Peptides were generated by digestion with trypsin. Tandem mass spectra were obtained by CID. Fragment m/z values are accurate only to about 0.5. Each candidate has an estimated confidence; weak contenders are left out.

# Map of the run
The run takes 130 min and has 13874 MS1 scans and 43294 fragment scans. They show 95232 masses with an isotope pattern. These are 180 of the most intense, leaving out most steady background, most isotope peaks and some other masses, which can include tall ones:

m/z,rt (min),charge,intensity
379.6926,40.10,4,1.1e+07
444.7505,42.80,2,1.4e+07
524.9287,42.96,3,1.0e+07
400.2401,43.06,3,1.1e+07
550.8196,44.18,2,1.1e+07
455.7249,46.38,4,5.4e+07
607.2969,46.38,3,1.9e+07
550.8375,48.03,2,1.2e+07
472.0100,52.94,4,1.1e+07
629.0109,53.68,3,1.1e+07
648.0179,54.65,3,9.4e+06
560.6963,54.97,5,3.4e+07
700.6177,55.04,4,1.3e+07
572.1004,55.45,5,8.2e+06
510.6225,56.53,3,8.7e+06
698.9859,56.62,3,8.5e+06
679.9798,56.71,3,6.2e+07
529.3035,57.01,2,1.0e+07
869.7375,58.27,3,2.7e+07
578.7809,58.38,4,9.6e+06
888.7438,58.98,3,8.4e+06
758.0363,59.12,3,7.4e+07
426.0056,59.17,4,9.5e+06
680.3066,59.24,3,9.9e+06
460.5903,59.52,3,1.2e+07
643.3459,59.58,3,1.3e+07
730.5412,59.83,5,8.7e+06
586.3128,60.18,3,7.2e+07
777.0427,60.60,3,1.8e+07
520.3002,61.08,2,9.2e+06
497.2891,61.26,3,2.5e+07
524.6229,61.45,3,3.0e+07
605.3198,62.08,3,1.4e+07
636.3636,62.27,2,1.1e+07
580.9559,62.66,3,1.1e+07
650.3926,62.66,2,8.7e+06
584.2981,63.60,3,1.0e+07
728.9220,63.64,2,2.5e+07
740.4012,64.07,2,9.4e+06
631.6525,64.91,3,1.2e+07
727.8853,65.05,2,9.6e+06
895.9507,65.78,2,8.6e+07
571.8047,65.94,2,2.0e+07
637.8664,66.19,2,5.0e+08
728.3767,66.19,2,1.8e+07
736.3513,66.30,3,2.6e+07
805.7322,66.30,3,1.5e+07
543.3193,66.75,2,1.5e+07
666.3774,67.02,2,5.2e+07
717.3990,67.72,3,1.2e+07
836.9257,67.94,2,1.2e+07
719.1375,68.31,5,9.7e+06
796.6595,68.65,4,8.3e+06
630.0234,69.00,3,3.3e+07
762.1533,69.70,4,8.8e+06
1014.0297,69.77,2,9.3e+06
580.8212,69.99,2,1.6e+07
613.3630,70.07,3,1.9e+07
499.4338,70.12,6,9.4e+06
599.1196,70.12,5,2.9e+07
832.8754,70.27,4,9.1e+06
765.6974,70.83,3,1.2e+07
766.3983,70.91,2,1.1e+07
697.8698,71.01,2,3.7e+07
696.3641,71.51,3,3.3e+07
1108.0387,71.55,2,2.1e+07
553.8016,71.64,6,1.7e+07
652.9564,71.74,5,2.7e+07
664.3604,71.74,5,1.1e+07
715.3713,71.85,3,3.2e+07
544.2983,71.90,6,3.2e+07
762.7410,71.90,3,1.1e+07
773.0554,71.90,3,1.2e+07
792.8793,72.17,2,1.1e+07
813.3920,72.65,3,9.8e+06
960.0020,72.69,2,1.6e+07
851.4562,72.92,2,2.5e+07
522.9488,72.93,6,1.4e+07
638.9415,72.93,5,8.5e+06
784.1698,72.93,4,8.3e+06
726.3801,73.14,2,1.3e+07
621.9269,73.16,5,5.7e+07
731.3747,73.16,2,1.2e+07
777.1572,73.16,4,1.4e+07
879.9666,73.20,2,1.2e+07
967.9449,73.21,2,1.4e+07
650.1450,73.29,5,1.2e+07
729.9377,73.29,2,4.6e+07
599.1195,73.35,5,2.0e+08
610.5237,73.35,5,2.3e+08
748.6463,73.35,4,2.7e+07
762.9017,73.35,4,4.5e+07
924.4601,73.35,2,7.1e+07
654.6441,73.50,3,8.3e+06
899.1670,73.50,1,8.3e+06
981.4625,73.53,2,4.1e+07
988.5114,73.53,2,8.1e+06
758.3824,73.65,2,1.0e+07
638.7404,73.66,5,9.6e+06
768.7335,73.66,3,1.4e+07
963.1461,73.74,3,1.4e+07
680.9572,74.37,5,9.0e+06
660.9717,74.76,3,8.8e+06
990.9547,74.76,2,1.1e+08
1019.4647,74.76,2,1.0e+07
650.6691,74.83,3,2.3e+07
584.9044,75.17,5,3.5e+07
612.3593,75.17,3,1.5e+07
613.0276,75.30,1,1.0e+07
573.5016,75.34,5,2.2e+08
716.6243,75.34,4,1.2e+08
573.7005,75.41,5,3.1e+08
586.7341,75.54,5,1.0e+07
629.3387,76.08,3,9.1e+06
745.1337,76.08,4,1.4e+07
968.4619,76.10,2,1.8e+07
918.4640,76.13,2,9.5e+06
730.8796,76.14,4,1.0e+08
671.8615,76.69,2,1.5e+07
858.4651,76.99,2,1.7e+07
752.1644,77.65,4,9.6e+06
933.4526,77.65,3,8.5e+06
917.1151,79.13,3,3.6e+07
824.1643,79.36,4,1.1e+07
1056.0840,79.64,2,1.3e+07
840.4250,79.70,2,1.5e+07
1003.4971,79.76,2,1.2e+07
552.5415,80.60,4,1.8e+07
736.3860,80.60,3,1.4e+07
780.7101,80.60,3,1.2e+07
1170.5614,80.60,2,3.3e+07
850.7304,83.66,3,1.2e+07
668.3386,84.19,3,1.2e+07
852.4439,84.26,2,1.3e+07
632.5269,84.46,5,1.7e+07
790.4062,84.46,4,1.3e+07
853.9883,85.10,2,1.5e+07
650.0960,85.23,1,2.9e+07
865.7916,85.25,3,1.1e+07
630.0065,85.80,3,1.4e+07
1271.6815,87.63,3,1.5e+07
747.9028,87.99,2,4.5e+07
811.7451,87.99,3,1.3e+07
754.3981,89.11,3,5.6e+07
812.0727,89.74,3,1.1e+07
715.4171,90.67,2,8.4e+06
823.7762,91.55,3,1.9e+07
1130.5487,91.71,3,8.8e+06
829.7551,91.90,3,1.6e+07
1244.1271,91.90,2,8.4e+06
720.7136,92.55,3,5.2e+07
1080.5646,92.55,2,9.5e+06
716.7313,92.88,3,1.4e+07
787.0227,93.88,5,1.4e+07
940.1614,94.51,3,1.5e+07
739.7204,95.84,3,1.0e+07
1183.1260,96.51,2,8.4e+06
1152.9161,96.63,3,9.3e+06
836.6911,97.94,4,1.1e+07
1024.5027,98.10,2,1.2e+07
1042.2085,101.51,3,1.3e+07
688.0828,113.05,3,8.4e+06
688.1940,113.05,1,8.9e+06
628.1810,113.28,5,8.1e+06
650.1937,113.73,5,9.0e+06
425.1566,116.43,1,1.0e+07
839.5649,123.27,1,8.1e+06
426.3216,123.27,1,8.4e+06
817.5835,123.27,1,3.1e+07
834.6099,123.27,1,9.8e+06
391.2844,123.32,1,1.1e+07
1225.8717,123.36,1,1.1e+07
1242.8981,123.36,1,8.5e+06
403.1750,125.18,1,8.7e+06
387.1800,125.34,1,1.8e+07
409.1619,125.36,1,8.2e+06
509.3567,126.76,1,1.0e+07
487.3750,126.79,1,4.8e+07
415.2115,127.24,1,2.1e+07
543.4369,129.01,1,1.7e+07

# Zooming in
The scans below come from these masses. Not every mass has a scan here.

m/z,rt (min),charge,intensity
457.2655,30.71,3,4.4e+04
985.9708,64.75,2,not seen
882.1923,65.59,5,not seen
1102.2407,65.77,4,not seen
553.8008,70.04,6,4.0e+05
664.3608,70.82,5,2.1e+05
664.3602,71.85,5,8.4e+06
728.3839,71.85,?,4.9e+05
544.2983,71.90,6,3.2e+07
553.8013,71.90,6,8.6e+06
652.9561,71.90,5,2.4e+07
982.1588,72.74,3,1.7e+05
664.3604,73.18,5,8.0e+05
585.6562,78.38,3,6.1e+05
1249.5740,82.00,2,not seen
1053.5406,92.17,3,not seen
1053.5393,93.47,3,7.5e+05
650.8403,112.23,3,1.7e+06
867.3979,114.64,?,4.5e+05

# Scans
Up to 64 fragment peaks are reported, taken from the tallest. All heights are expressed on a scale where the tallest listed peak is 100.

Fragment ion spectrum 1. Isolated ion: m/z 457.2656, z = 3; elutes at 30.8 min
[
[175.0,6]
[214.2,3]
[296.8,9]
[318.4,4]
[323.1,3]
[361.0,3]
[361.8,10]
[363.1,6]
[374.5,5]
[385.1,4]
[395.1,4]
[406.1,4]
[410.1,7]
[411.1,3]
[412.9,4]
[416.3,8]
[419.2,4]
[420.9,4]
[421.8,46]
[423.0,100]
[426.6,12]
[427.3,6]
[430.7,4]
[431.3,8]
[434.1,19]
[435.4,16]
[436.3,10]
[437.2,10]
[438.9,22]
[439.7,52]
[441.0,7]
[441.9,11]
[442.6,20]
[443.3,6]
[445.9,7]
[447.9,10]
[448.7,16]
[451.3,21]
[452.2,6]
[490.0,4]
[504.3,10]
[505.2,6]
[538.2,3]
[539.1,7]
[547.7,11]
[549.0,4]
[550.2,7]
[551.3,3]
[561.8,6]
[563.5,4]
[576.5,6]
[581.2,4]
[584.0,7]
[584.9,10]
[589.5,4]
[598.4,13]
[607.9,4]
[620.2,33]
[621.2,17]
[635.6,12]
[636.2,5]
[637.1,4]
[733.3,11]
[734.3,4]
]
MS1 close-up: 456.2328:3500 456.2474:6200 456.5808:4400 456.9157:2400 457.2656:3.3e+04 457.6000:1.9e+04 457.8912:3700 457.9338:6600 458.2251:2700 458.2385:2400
Assigned peaks:
* 175.0 = y1
* 363.1 = y3
* 434.1 = y4
* 620.2 = y5
* 733.3 = y6
* 504.3 = b8^2+
* 547.7 = b9^2+
* 598.4 = b10^2+
* 451.3 = p-H2O^3+
* 621.2 = y5 M+1
* 734.3 = y6 M+1
Shortlist:
  [Carbamidomethyl]-GRRPILWASTR (likely, 65%)

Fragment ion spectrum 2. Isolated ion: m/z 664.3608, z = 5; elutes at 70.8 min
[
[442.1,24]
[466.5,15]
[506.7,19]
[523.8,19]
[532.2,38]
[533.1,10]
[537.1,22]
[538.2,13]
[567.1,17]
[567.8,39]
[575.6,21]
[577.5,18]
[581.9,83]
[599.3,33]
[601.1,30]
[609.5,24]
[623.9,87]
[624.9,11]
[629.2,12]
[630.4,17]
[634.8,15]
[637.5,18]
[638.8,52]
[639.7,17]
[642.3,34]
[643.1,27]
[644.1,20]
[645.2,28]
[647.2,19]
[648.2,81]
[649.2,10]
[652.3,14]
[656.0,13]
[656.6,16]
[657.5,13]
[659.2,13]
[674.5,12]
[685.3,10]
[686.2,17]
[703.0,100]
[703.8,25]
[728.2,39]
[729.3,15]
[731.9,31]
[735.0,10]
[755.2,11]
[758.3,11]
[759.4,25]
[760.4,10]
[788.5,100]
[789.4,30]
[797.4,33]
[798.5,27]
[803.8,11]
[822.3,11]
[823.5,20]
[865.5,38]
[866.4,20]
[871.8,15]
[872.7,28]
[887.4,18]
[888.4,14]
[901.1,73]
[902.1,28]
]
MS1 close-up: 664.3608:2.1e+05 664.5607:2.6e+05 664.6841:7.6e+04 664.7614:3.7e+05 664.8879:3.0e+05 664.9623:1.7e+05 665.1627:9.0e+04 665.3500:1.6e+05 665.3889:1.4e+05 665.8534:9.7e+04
Assigned peaks:
* 581.9 = y16^3+
* 674.5 = b14^2+
* 731.9 = b15^2+
* 788.5 = b16^2+
* 865.5 = b18^2+
* 901.1 = b19^2+
* 601.1 = b19^3+
* 638.8 = b20^3+
Shortlist:
  KVADALANAAGHLDDLPGALSALSDLHAH[Carbamidomethyl]KLR (long shot, 15%)
  KVADALANAAGHLDDLPGALSALSDLH[Carbamidomethyl]AHKLR (long shot, 15%)

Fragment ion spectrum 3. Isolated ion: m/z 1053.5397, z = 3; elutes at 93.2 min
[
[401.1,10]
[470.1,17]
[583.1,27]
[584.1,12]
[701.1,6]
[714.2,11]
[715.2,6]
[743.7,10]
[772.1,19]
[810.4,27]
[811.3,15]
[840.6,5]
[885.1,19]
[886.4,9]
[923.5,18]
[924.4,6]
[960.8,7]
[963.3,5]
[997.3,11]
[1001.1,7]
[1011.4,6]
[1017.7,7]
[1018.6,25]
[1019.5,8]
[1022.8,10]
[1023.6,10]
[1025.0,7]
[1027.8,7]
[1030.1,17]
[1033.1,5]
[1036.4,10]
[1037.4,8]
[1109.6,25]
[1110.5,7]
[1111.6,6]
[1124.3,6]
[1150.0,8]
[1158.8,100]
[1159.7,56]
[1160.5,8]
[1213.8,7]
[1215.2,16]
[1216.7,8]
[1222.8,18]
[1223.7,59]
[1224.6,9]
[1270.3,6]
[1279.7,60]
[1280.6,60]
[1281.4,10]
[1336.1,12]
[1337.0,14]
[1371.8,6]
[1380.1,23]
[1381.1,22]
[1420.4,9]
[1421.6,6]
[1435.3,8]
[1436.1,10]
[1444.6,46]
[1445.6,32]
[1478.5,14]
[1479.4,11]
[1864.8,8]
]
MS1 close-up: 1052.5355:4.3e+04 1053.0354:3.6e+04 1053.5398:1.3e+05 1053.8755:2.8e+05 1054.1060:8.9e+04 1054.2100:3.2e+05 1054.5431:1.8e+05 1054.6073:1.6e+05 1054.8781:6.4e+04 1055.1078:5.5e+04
Assigned peaks:
* 840.6 = y15^2+
* 960.8 = y17^2+
* 1025.0 = y18^2+
* 1158.8 = y21^2+
* 1279.7 = y23^2+
* 1336.1 = y24^2+
* 1380.1 = y25^2+
* 1444.6 = y26^2+
* 963.3 = y26^3+
* 1001.1 = y27^3+
* 401.1 = b3
* 714.2 = b6
* 1213.8 = b21^2+
* 1478.5 = b26^2+
* 1435.3 = y26-H2O^2+
* 470.1 = b4-H2O
* 715.2 = b6 M+1
Shortlist:
  [Carbamidomethyl]-TIESILEPVAQQISHLVIMHEEGEVDGK (long shot, 30%)

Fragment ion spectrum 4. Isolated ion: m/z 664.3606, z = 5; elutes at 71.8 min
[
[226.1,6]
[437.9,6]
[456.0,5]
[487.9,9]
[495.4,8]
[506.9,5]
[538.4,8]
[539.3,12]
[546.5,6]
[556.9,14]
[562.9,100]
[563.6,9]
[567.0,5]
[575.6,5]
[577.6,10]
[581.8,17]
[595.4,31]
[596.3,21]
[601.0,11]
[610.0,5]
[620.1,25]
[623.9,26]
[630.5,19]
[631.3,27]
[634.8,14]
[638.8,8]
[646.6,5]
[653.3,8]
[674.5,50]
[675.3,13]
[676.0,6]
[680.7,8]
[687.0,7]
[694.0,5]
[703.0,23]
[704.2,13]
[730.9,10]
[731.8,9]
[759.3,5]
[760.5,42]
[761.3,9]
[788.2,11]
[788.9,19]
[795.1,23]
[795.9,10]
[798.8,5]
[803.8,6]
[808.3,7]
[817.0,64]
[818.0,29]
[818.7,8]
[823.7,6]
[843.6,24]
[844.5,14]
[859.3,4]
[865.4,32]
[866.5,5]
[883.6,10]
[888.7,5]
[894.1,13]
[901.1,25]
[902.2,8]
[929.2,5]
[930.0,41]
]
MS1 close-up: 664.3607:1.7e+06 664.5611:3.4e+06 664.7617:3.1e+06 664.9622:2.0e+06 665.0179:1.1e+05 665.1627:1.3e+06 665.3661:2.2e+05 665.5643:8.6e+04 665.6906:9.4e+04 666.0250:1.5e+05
Assigned peaks: none
Shortlist: unidentified

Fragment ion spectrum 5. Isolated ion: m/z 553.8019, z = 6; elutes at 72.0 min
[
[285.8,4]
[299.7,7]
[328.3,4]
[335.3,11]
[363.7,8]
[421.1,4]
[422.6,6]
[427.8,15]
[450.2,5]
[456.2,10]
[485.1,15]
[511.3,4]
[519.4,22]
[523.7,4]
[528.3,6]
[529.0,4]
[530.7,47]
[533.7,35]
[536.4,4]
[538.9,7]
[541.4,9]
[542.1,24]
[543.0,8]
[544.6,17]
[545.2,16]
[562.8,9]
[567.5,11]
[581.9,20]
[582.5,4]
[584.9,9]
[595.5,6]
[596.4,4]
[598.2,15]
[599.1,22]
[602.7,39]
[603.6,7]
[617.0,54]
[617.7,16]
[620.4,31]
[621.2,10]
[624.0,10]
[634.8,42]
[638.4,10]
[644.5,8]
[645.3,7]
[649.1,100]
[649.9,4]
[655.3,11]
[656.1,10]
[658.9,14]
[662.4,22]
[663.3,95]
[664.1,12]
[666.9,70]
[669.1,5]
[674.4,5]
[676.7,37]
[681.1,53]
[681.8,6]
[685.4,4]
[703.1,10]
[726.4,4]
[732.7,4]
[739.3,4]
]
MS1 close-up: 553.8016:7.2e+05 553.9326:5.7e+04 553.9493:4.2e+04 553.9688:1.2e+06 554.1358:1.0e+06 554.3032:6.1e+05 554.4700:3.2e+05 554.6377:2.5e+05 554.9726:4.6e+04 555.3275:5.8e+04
Assigned peaks: none
Shortlist: not identified

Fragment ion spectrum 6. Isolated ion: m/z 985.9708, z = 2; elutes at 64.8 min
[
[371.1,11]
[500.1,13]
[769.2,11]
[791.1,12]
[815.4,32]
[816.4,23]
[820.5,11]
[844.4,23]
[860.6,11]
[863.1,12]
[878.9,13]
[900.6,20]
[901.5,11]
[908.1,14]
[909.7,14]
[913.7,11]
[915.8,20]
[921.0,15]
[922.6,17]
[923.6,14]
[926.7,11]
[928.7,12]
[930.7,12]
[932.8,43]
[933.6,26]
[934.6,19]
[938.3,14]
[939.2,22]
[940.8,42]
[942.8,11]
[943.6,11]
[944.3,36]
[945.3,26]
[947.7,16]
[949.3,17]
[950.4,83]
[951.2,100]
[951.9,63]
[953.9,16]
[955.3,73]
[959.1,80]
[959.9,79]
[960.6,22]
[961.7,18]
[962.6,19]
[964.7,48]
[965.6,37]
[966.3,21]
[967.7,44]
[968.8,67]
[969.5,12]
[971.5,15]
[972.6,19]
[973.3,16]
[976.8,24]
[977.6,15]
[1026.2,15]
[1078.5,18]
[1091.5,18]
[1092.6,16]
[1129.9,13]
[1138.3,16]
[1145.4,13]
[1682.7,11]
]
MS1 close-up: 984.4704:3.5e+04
Assigned peaks:
* 371.1 = y3
* 500.1 = y4
* 815.4 = y7
* 1091.5 = y9
* 976.8 = p-H2O^2+
* 1092.6 = y9 M+1
Shortlist:
  [Carbamidomethyl]-EGSYSISVLYGEEEVPR (long shot, 35%)

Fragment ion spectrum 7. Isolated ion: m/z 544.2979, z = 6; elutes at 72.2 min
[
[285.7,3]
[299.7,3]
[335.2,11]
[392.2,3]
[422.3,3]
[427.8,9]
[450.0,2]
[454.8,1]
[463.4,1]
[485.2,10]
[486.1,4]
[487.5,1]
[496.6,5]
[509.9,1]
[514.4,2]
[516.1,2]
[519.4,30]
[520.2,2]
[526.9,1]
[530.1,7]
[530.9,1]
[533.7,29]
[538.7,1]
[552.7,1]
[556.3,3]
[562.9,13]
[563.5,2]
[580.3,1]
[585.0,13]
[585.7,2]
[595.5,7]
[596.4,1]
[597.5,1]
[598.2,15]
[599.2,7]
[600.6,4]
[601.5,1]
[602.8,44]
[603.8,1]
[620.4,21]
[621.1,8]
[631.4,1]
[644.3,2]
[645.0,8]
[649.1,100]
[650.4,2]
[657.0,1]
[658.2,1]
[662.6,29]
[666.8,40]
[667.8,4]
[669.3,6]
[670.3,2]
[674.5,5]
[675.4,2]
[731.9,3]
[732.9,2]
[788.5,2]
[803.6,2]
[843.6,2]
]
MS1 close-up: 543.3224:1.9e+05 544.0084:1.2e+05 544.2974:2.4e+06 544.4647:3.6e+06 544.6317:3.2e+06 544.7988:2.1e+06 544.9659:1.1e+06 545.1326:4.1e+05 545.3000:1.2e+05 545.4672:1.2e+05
Assigned peaks:
* 562.9 = y16^3+
* 485.2 = b5
* 598.2 = b6
* 299.7 = b6^2+
* 669.3 = b7
* 335.2 = b7^2+
* 392.2 = b8^2+
* 427.8 = b9^2+
* 731.9 = b15^2+
* 788.5 = b16^2+
* 486.1 = b5 M+1
* 599.2 = b6 M+1
* 670.3 = b7 M+1
Shortlist:
  KVADALANAAGHLDDLPGALSALSDLHAHKLR (very likely, 90%)

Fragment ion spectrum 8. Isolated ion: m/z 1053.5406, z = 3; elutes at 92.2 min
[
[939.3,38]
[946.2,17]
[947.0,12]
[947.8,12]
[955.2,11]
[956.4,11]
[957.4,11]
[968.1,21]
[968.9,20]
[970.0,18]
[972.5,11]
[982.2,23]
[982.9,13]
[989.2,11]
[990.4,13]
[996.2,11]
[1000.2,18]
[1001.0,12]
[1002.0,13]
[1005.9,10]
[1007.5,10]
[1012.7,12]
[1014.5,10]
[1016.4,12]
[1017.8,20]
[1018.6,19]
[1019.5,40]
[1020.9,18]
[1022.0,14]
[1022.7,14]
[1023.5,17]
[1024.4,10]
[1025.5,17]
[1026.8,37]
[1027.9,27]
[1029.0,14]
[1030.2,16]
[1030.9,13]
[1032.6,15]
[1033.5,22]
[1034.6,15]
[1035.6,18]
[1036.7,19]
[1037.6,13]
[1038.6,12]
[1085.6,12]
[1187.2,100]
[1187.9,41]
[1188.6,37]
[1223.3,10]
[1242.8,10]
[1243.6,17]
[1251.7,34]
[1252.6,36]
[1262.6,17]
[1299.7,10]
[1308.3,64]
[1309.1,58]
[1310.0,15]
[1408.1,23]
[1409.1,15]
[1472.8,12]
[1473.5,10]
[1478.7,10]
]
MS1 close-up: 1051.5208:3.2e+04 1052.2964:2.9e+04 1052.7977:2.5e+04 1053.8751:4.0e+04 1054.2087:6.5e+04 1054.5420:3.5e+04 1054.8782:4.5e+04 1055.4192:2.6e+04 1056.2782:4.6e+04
Assigned peaks:
* 1243.6 = y11
* 1187.2 = y21^2+
* 1251.7 = y22^2+
* 1308.3 = y23^2+
* 1408.1 = y25^2+
* 939.3 = y25^3+
* 1472.8 = y26^2+
* 1035.6 = b10-H2O
Shortlist:
  TIESILEPVAQQISH[Carbamidomethyl]LVIMHEEGEVDGK (long shot, 35%)

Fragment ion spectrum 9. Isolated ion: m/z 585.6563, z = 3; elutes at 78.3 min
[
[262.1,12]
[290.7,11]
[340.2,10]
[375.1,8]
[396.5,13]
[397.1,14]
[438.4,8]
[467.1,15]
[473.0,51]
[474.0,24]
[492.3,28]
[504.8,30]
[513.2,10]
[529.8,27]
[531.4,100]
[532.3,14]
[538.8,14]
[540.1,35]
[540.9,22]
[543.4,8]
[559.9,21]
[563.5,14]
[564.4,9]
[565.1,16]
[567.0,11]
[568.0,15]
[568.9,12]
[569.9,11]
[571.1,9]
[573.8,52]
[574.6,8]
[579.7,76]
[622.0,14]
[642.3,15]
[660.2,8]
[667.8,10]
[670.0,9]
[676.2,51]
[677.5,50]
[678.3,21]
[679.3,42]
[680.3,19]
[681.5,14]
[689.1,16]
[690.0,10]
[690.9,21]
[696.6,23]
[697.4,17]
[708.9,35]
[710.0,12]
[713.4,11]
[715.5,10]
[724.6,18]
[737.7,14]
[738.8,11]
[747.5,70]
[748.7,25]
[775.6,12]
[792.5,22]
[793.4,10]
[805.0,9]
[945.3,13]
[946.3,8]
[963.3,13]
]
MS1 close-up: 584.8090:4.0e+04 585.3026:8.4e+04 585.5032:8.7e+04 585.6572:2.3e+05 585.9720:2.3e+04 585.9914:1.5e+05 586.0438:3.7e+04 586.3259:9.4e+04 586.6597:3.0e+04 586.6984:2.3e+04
Assigned peaks:
* 262.1 = y2
* 375.1 = y3
* 504.8 = b10^2+
* 690.9 = b14^2+
* 747.5 = y7 or b15^2+
* 579.7 = p-H2O^3+
Shortlist:
  GPLKAGEQRAGSEVISR (very likely, 85%)

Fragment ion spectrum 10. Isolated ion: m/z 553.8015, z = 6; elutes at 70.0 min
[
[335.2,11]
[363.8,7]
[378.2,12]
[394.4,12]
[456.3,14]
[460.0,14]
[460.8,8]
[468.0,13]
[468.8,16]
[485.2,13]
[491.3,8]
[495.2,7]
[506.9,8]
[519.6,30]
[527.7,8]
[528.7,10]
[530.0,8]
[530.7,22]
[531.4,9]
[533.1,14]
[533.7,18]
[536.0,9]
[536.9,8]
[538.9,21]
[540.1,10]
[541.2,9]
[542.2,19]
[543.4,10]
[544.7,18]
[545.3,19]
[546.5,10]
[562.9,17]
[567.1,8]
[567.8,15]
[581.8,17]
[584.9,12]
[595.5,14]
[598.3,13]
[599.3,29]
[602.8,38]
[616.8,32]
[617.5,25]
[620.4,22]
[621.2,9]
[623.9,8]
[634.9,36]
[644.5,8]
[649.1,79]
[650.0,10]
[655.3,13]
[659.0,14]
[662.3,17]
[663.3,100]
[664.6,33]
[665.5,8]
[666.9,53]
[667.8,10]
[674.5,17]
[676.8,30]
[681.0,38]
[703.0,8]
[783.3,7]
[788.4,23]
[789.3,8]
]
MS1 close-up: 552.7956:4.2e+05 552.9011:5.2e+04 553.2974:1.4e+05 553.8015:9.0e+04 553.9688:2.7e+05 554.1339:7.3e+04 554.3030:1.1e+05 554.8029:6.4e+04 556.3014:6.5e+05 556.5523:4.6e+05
Assigned peaks:
* 623.9 = y10^2+
* 485.2 = b5
* 598.3 = b6
* 783.3 = b8
* 616.8 = b13^2+
* 674.5 = b14^2+
* 788.4 = b16^2+
* 663.3 = y5-H2O
Shortlist:
  KVADALANAAGHLDDLPGALSALSDLHAH[Carbamidomethyl]KLR (long shot, 35%)
  KVADALANAAGHLDDLPGALSALSDLH[Carbamidomethyl]AHKLR (long shot, 10%)
  KVADALANAAGHLDDLPGALSALSDLHAHK[Carbamidomethyl]LR (long shot, 10%)

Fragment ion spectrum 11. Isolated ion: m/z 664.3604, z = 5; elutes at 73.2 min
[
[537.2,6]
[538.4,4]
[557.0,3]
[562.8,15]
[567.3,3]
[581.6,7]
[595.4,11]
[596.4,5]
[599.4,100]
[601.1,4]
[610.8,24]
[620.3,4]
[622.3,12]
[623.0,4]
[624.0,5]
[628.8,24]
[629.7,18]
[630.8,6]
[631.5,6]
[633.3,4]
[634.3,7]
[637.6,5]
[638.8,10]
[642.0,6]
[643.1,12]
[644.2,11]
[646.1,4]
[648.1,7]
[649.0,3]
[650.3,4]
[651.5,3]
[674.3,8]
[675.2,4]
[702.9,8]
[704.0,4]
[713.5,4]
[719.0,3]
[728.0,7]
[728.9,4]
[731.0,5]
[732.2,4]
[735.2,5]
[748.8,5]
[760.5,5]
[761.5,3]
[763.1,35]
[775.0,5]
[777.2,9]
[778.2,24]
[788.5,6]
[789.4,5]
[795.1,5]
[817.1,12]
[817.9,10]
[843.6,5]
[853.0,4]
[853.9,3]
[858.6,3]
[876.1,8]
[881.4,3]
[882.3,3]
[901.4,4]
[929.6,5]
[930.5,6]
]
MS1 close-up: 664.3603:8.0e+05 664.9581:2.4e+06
Assigned peaks: none
Shortlist: no confident match

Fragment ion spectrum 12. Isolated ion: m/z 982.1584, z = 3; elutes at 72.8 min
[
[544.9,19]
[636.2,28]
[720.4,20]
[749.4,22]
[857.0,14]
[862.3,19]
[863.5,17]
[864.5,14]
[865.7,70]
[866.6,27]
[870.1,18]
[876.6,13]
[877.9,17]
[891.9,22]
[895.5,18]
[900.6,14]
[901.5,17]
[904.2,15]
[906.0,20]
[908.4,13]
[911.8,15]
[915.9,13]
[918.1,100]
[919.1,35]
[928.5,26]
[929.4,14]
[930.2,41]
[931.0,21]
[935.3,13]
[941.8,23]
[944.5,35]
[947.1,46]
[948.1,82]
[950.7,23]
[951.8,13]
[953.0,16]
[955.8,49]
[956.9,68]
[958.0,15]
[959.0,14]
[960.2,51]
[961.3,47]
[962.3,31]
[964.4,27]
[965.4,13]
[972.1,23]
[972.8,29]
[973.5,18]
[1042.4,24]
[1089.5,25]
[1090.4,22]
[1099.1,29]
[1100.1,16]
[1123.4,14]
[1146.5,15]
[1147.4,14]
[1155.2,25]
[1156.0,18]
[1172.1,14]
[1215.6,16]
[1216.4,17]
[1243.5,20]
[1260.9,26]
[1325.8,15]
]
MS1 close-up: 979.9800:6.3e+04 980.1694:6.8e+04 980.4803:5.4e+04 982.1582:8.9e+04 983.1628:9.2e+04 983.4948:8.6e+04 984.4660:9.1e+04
Assigned peaks: none
Shortlist: unidentified

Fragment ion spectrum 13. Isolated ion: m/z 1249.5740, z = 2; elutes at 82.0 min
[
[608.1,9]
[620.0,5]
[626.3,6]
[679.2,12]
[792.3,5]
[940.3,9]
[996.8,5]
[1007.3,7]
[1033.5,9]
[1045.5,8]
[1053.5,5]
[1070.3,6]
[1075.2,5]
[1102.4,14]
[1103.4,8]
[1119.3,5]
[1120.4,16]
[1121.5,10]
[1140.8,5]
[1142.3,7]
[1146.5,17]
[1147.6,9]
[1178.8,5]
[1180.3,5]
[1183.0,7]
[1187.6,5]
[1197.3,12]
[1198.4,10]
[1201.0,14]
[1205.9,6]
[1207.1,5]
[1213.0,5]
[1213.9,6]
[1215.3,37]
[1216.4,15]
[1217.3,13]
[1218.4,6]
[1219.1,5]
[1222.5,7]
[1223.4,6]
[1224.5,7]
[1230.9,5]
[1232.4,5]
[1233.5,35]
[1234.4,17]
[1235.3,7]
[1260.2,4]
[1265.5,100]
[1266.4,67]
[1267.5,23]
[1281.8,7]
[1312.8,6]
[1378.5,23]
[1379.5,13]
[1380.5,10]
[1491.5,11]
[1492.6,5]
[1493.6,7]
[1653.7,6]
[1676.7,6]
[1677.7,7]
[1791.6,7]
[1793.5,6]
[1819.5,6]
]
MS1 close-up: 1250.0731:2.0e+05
Assigned peaks:
* 608.1 = y5
* 679.2 = y6
* 792.3 = y7
* 1053.5 = y9
* 1265.5 = y11
* 1378.5 = y12
* 1491.5 = y13
* 1676.7 = y15
* 940.3 = y17^2+
* 1007.3 = b9
* 1120.4 = b10
* 1233.5 = b11
* 1183.0 = y21-H2O^2+
* 1102.4 = b10-H2O
* 1215.3 = b11-H2O
* 1121.5 = b10 M+1
* 1216.4 = b11-H2O M+1
* 1234.4 = b11 M+1
* 1266.4 = y11 M+1
* 1379.5 = y12 M+1
* 1492.6 = y13 M+1
* 1677.7 = y15 M+1
Shortlist:
  DDEFLSN[Deamidated]GQLLPDNFIAAC[Carbamidomethyl]TEK (very likely, 90%)
  DDEFLSNGQ[Deamidated]LLPDNFIAAC[Carbamidomethyl]TEK (long shot, 10%)

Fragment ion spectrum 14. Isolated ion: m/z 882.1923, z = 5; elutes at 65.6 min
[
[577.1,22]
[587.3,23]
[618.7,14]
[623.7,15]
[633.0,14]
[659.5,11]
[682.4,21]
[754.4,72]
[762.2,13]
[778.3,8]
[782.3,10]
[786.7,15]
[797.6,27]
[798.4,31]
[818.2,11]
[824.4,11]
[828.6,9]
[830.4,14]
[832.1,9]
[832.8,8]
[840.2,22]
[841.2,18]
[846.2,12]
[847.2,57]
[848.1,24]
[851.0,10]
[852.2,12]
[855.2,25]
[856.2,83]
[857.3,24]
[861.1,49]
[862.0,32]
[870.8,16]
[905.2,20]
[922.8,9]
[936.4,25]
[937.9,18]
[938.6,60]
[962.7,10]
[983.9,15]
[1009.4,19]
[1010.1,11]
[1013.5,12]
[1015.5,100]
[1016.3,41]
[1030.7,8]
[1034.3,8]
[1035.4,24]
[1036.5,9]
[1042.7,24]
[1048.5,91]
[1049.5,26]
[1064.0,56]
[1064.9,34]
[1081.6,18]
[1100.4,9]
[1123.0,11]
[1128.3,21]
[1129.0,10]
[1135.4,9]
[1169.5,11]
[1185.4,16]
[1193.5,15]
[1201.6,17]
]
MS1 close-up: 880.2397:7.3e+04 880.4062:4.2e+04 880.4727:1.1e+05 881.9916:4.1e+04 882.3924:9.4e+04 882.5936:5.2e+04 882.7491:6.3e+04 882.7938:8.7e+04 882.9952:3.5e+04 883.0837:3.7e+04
Assigned peaks:
* 1034.3 = y17^2+
* 1015.5 = y26^3+
* 1048.5 = y27^3+
* 633.0 = b10^2+
* 682.4 = b11^2+
Shortlist:
  AYHPQC[Carbamidomethyl]FTC[Carbamidomethyl]VVC[Carbamidomethyl]AC[Carbamidomethyl]PLEGTSFIVDQANQPHC[Carbamidomethyl]VPDYHK picked at isotope +1 (toss-up, 40%)
  AYHPQC[Carbamidomethyl]FTC[Carbamidomethyl]VVC[Carbamidomethyl]AC[Carbamidomethyl]PLEGTSFIVDQAN[Deamidated]QPHC[Carbamidomethyl]VPDYHK (long shot, 10%)

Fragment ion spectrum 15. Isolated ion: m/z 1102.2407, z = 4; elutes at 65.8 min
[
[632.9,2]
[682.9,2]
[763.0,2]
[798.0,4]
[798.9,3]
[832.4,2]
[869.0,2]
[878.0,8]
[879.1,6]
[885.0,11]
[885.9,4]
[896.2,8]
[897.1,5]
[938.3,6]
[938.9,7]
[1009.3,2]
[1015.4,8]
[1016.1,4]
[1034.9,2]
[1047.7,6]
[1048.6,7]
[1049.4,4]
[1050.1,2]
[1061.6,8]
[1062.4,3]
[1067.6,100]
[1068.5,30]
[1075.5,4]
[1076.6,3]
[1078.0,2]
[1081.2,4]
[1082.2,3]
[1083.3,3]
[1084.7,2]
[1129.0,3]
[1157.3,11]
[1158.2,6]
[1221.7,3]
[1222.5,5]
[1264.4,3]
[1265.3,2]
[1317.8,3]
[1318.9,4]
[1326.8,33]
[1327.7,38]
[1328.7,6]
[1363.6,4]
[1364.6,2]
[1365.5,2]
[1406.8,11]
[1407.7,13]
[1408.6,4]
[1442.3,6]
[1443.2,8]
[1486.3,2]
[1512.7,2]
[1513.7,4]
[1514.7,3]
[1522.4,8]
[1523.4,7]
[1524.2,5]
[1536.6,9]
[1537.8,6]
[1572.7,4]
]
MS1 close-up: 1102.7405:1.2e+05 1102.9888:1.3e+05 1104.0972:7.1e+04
Assigned peaks:
* 1078.0 = y18^2+
* 1157.3 = y20^2+
* 1221.7 = y21^2+
* 1326.8 = y23^2+
* 885.0 = y23^3+
* 1406.8 = y24^2+
* 1442.3 = y25^2+
* 1522.4 = y26^2+
* 1264.4 = b10
* 1363.6 = b11
* 878.0 = b14^2+
* 1265.3 = b10 M+1
* 1364.6 = b11 M+1
Shortlist:
  AYHPQC[Carbamidomethyl]FTC[Carbamidomethyl]VVC[Carbamidomethyl]AC[Carbamidomethyl]PLEGTSFIVDQANQPHC[Carbamidomethyl]VPDYHK (very likely, 90%)

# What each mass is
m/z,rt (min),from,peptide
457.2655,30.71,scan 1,[Carbamidomethyl]-GRRPILWASTR (uncertain)
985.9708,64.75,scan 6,[Carbamidomethyl]-EGSYSISVLYGEEEVPR (only a guess)
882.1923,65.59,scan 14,AYHPQC[Carbamidomethyl]FTC[Carbamidomethyl]VVC[Carbamidomethyl]AC[Carbamidomethyl]PLEGTSFIVDQANQPHC[Carbamidomethyl]VPDYHK picked at isotope +1 (only a guess)
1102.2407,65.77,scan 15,AYHPQC[Carbamidomethyl]FTC[Carbamidomethyl]VVC[Carbamidomethyl]AC[Carbamidomethyl]PLEGTSFIVDQANQPHC[Carbamidomethyl]VPDYHK
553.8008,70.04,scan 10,KVADALANAAGHLDDLPGALSALSDLHAH[Carbamidomethyl]KLR (only a guess)
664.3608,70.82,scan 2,KVADALANAAGHLDDLPGALSALSDLHAH[Carbamidomethyl]KLR (only a guess)
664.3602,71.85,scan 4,unlabelled
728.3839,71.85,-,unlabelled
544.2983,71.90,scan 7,KVADALANAAGHLDDLPGALSALSDLHAHKLR
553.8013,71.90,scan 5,unlabelled
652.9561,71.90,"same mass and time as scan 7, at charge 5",KVADALANAAGHLDDLPGALSALSDLHAHKLR
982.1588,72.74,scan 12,unlabelled
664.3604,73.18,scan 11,unlabelled
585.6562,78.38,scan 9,GPLKAGEQRAGSEVISR
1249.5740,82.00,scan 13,DDEFLSN[Deamidated]GQLLPDNFIAAC[Carbamidomethyl]TEK (site uncertain)
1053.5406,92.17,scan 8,TIESILEPVAQQISH[Carbamidomethyl]LVIMHEEGEVDGK (only a guess)
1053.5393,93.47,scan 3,[Carbamidomethyl]-TIESILEPVAQQISHLVIMHEEGEVDGK (only a guess)
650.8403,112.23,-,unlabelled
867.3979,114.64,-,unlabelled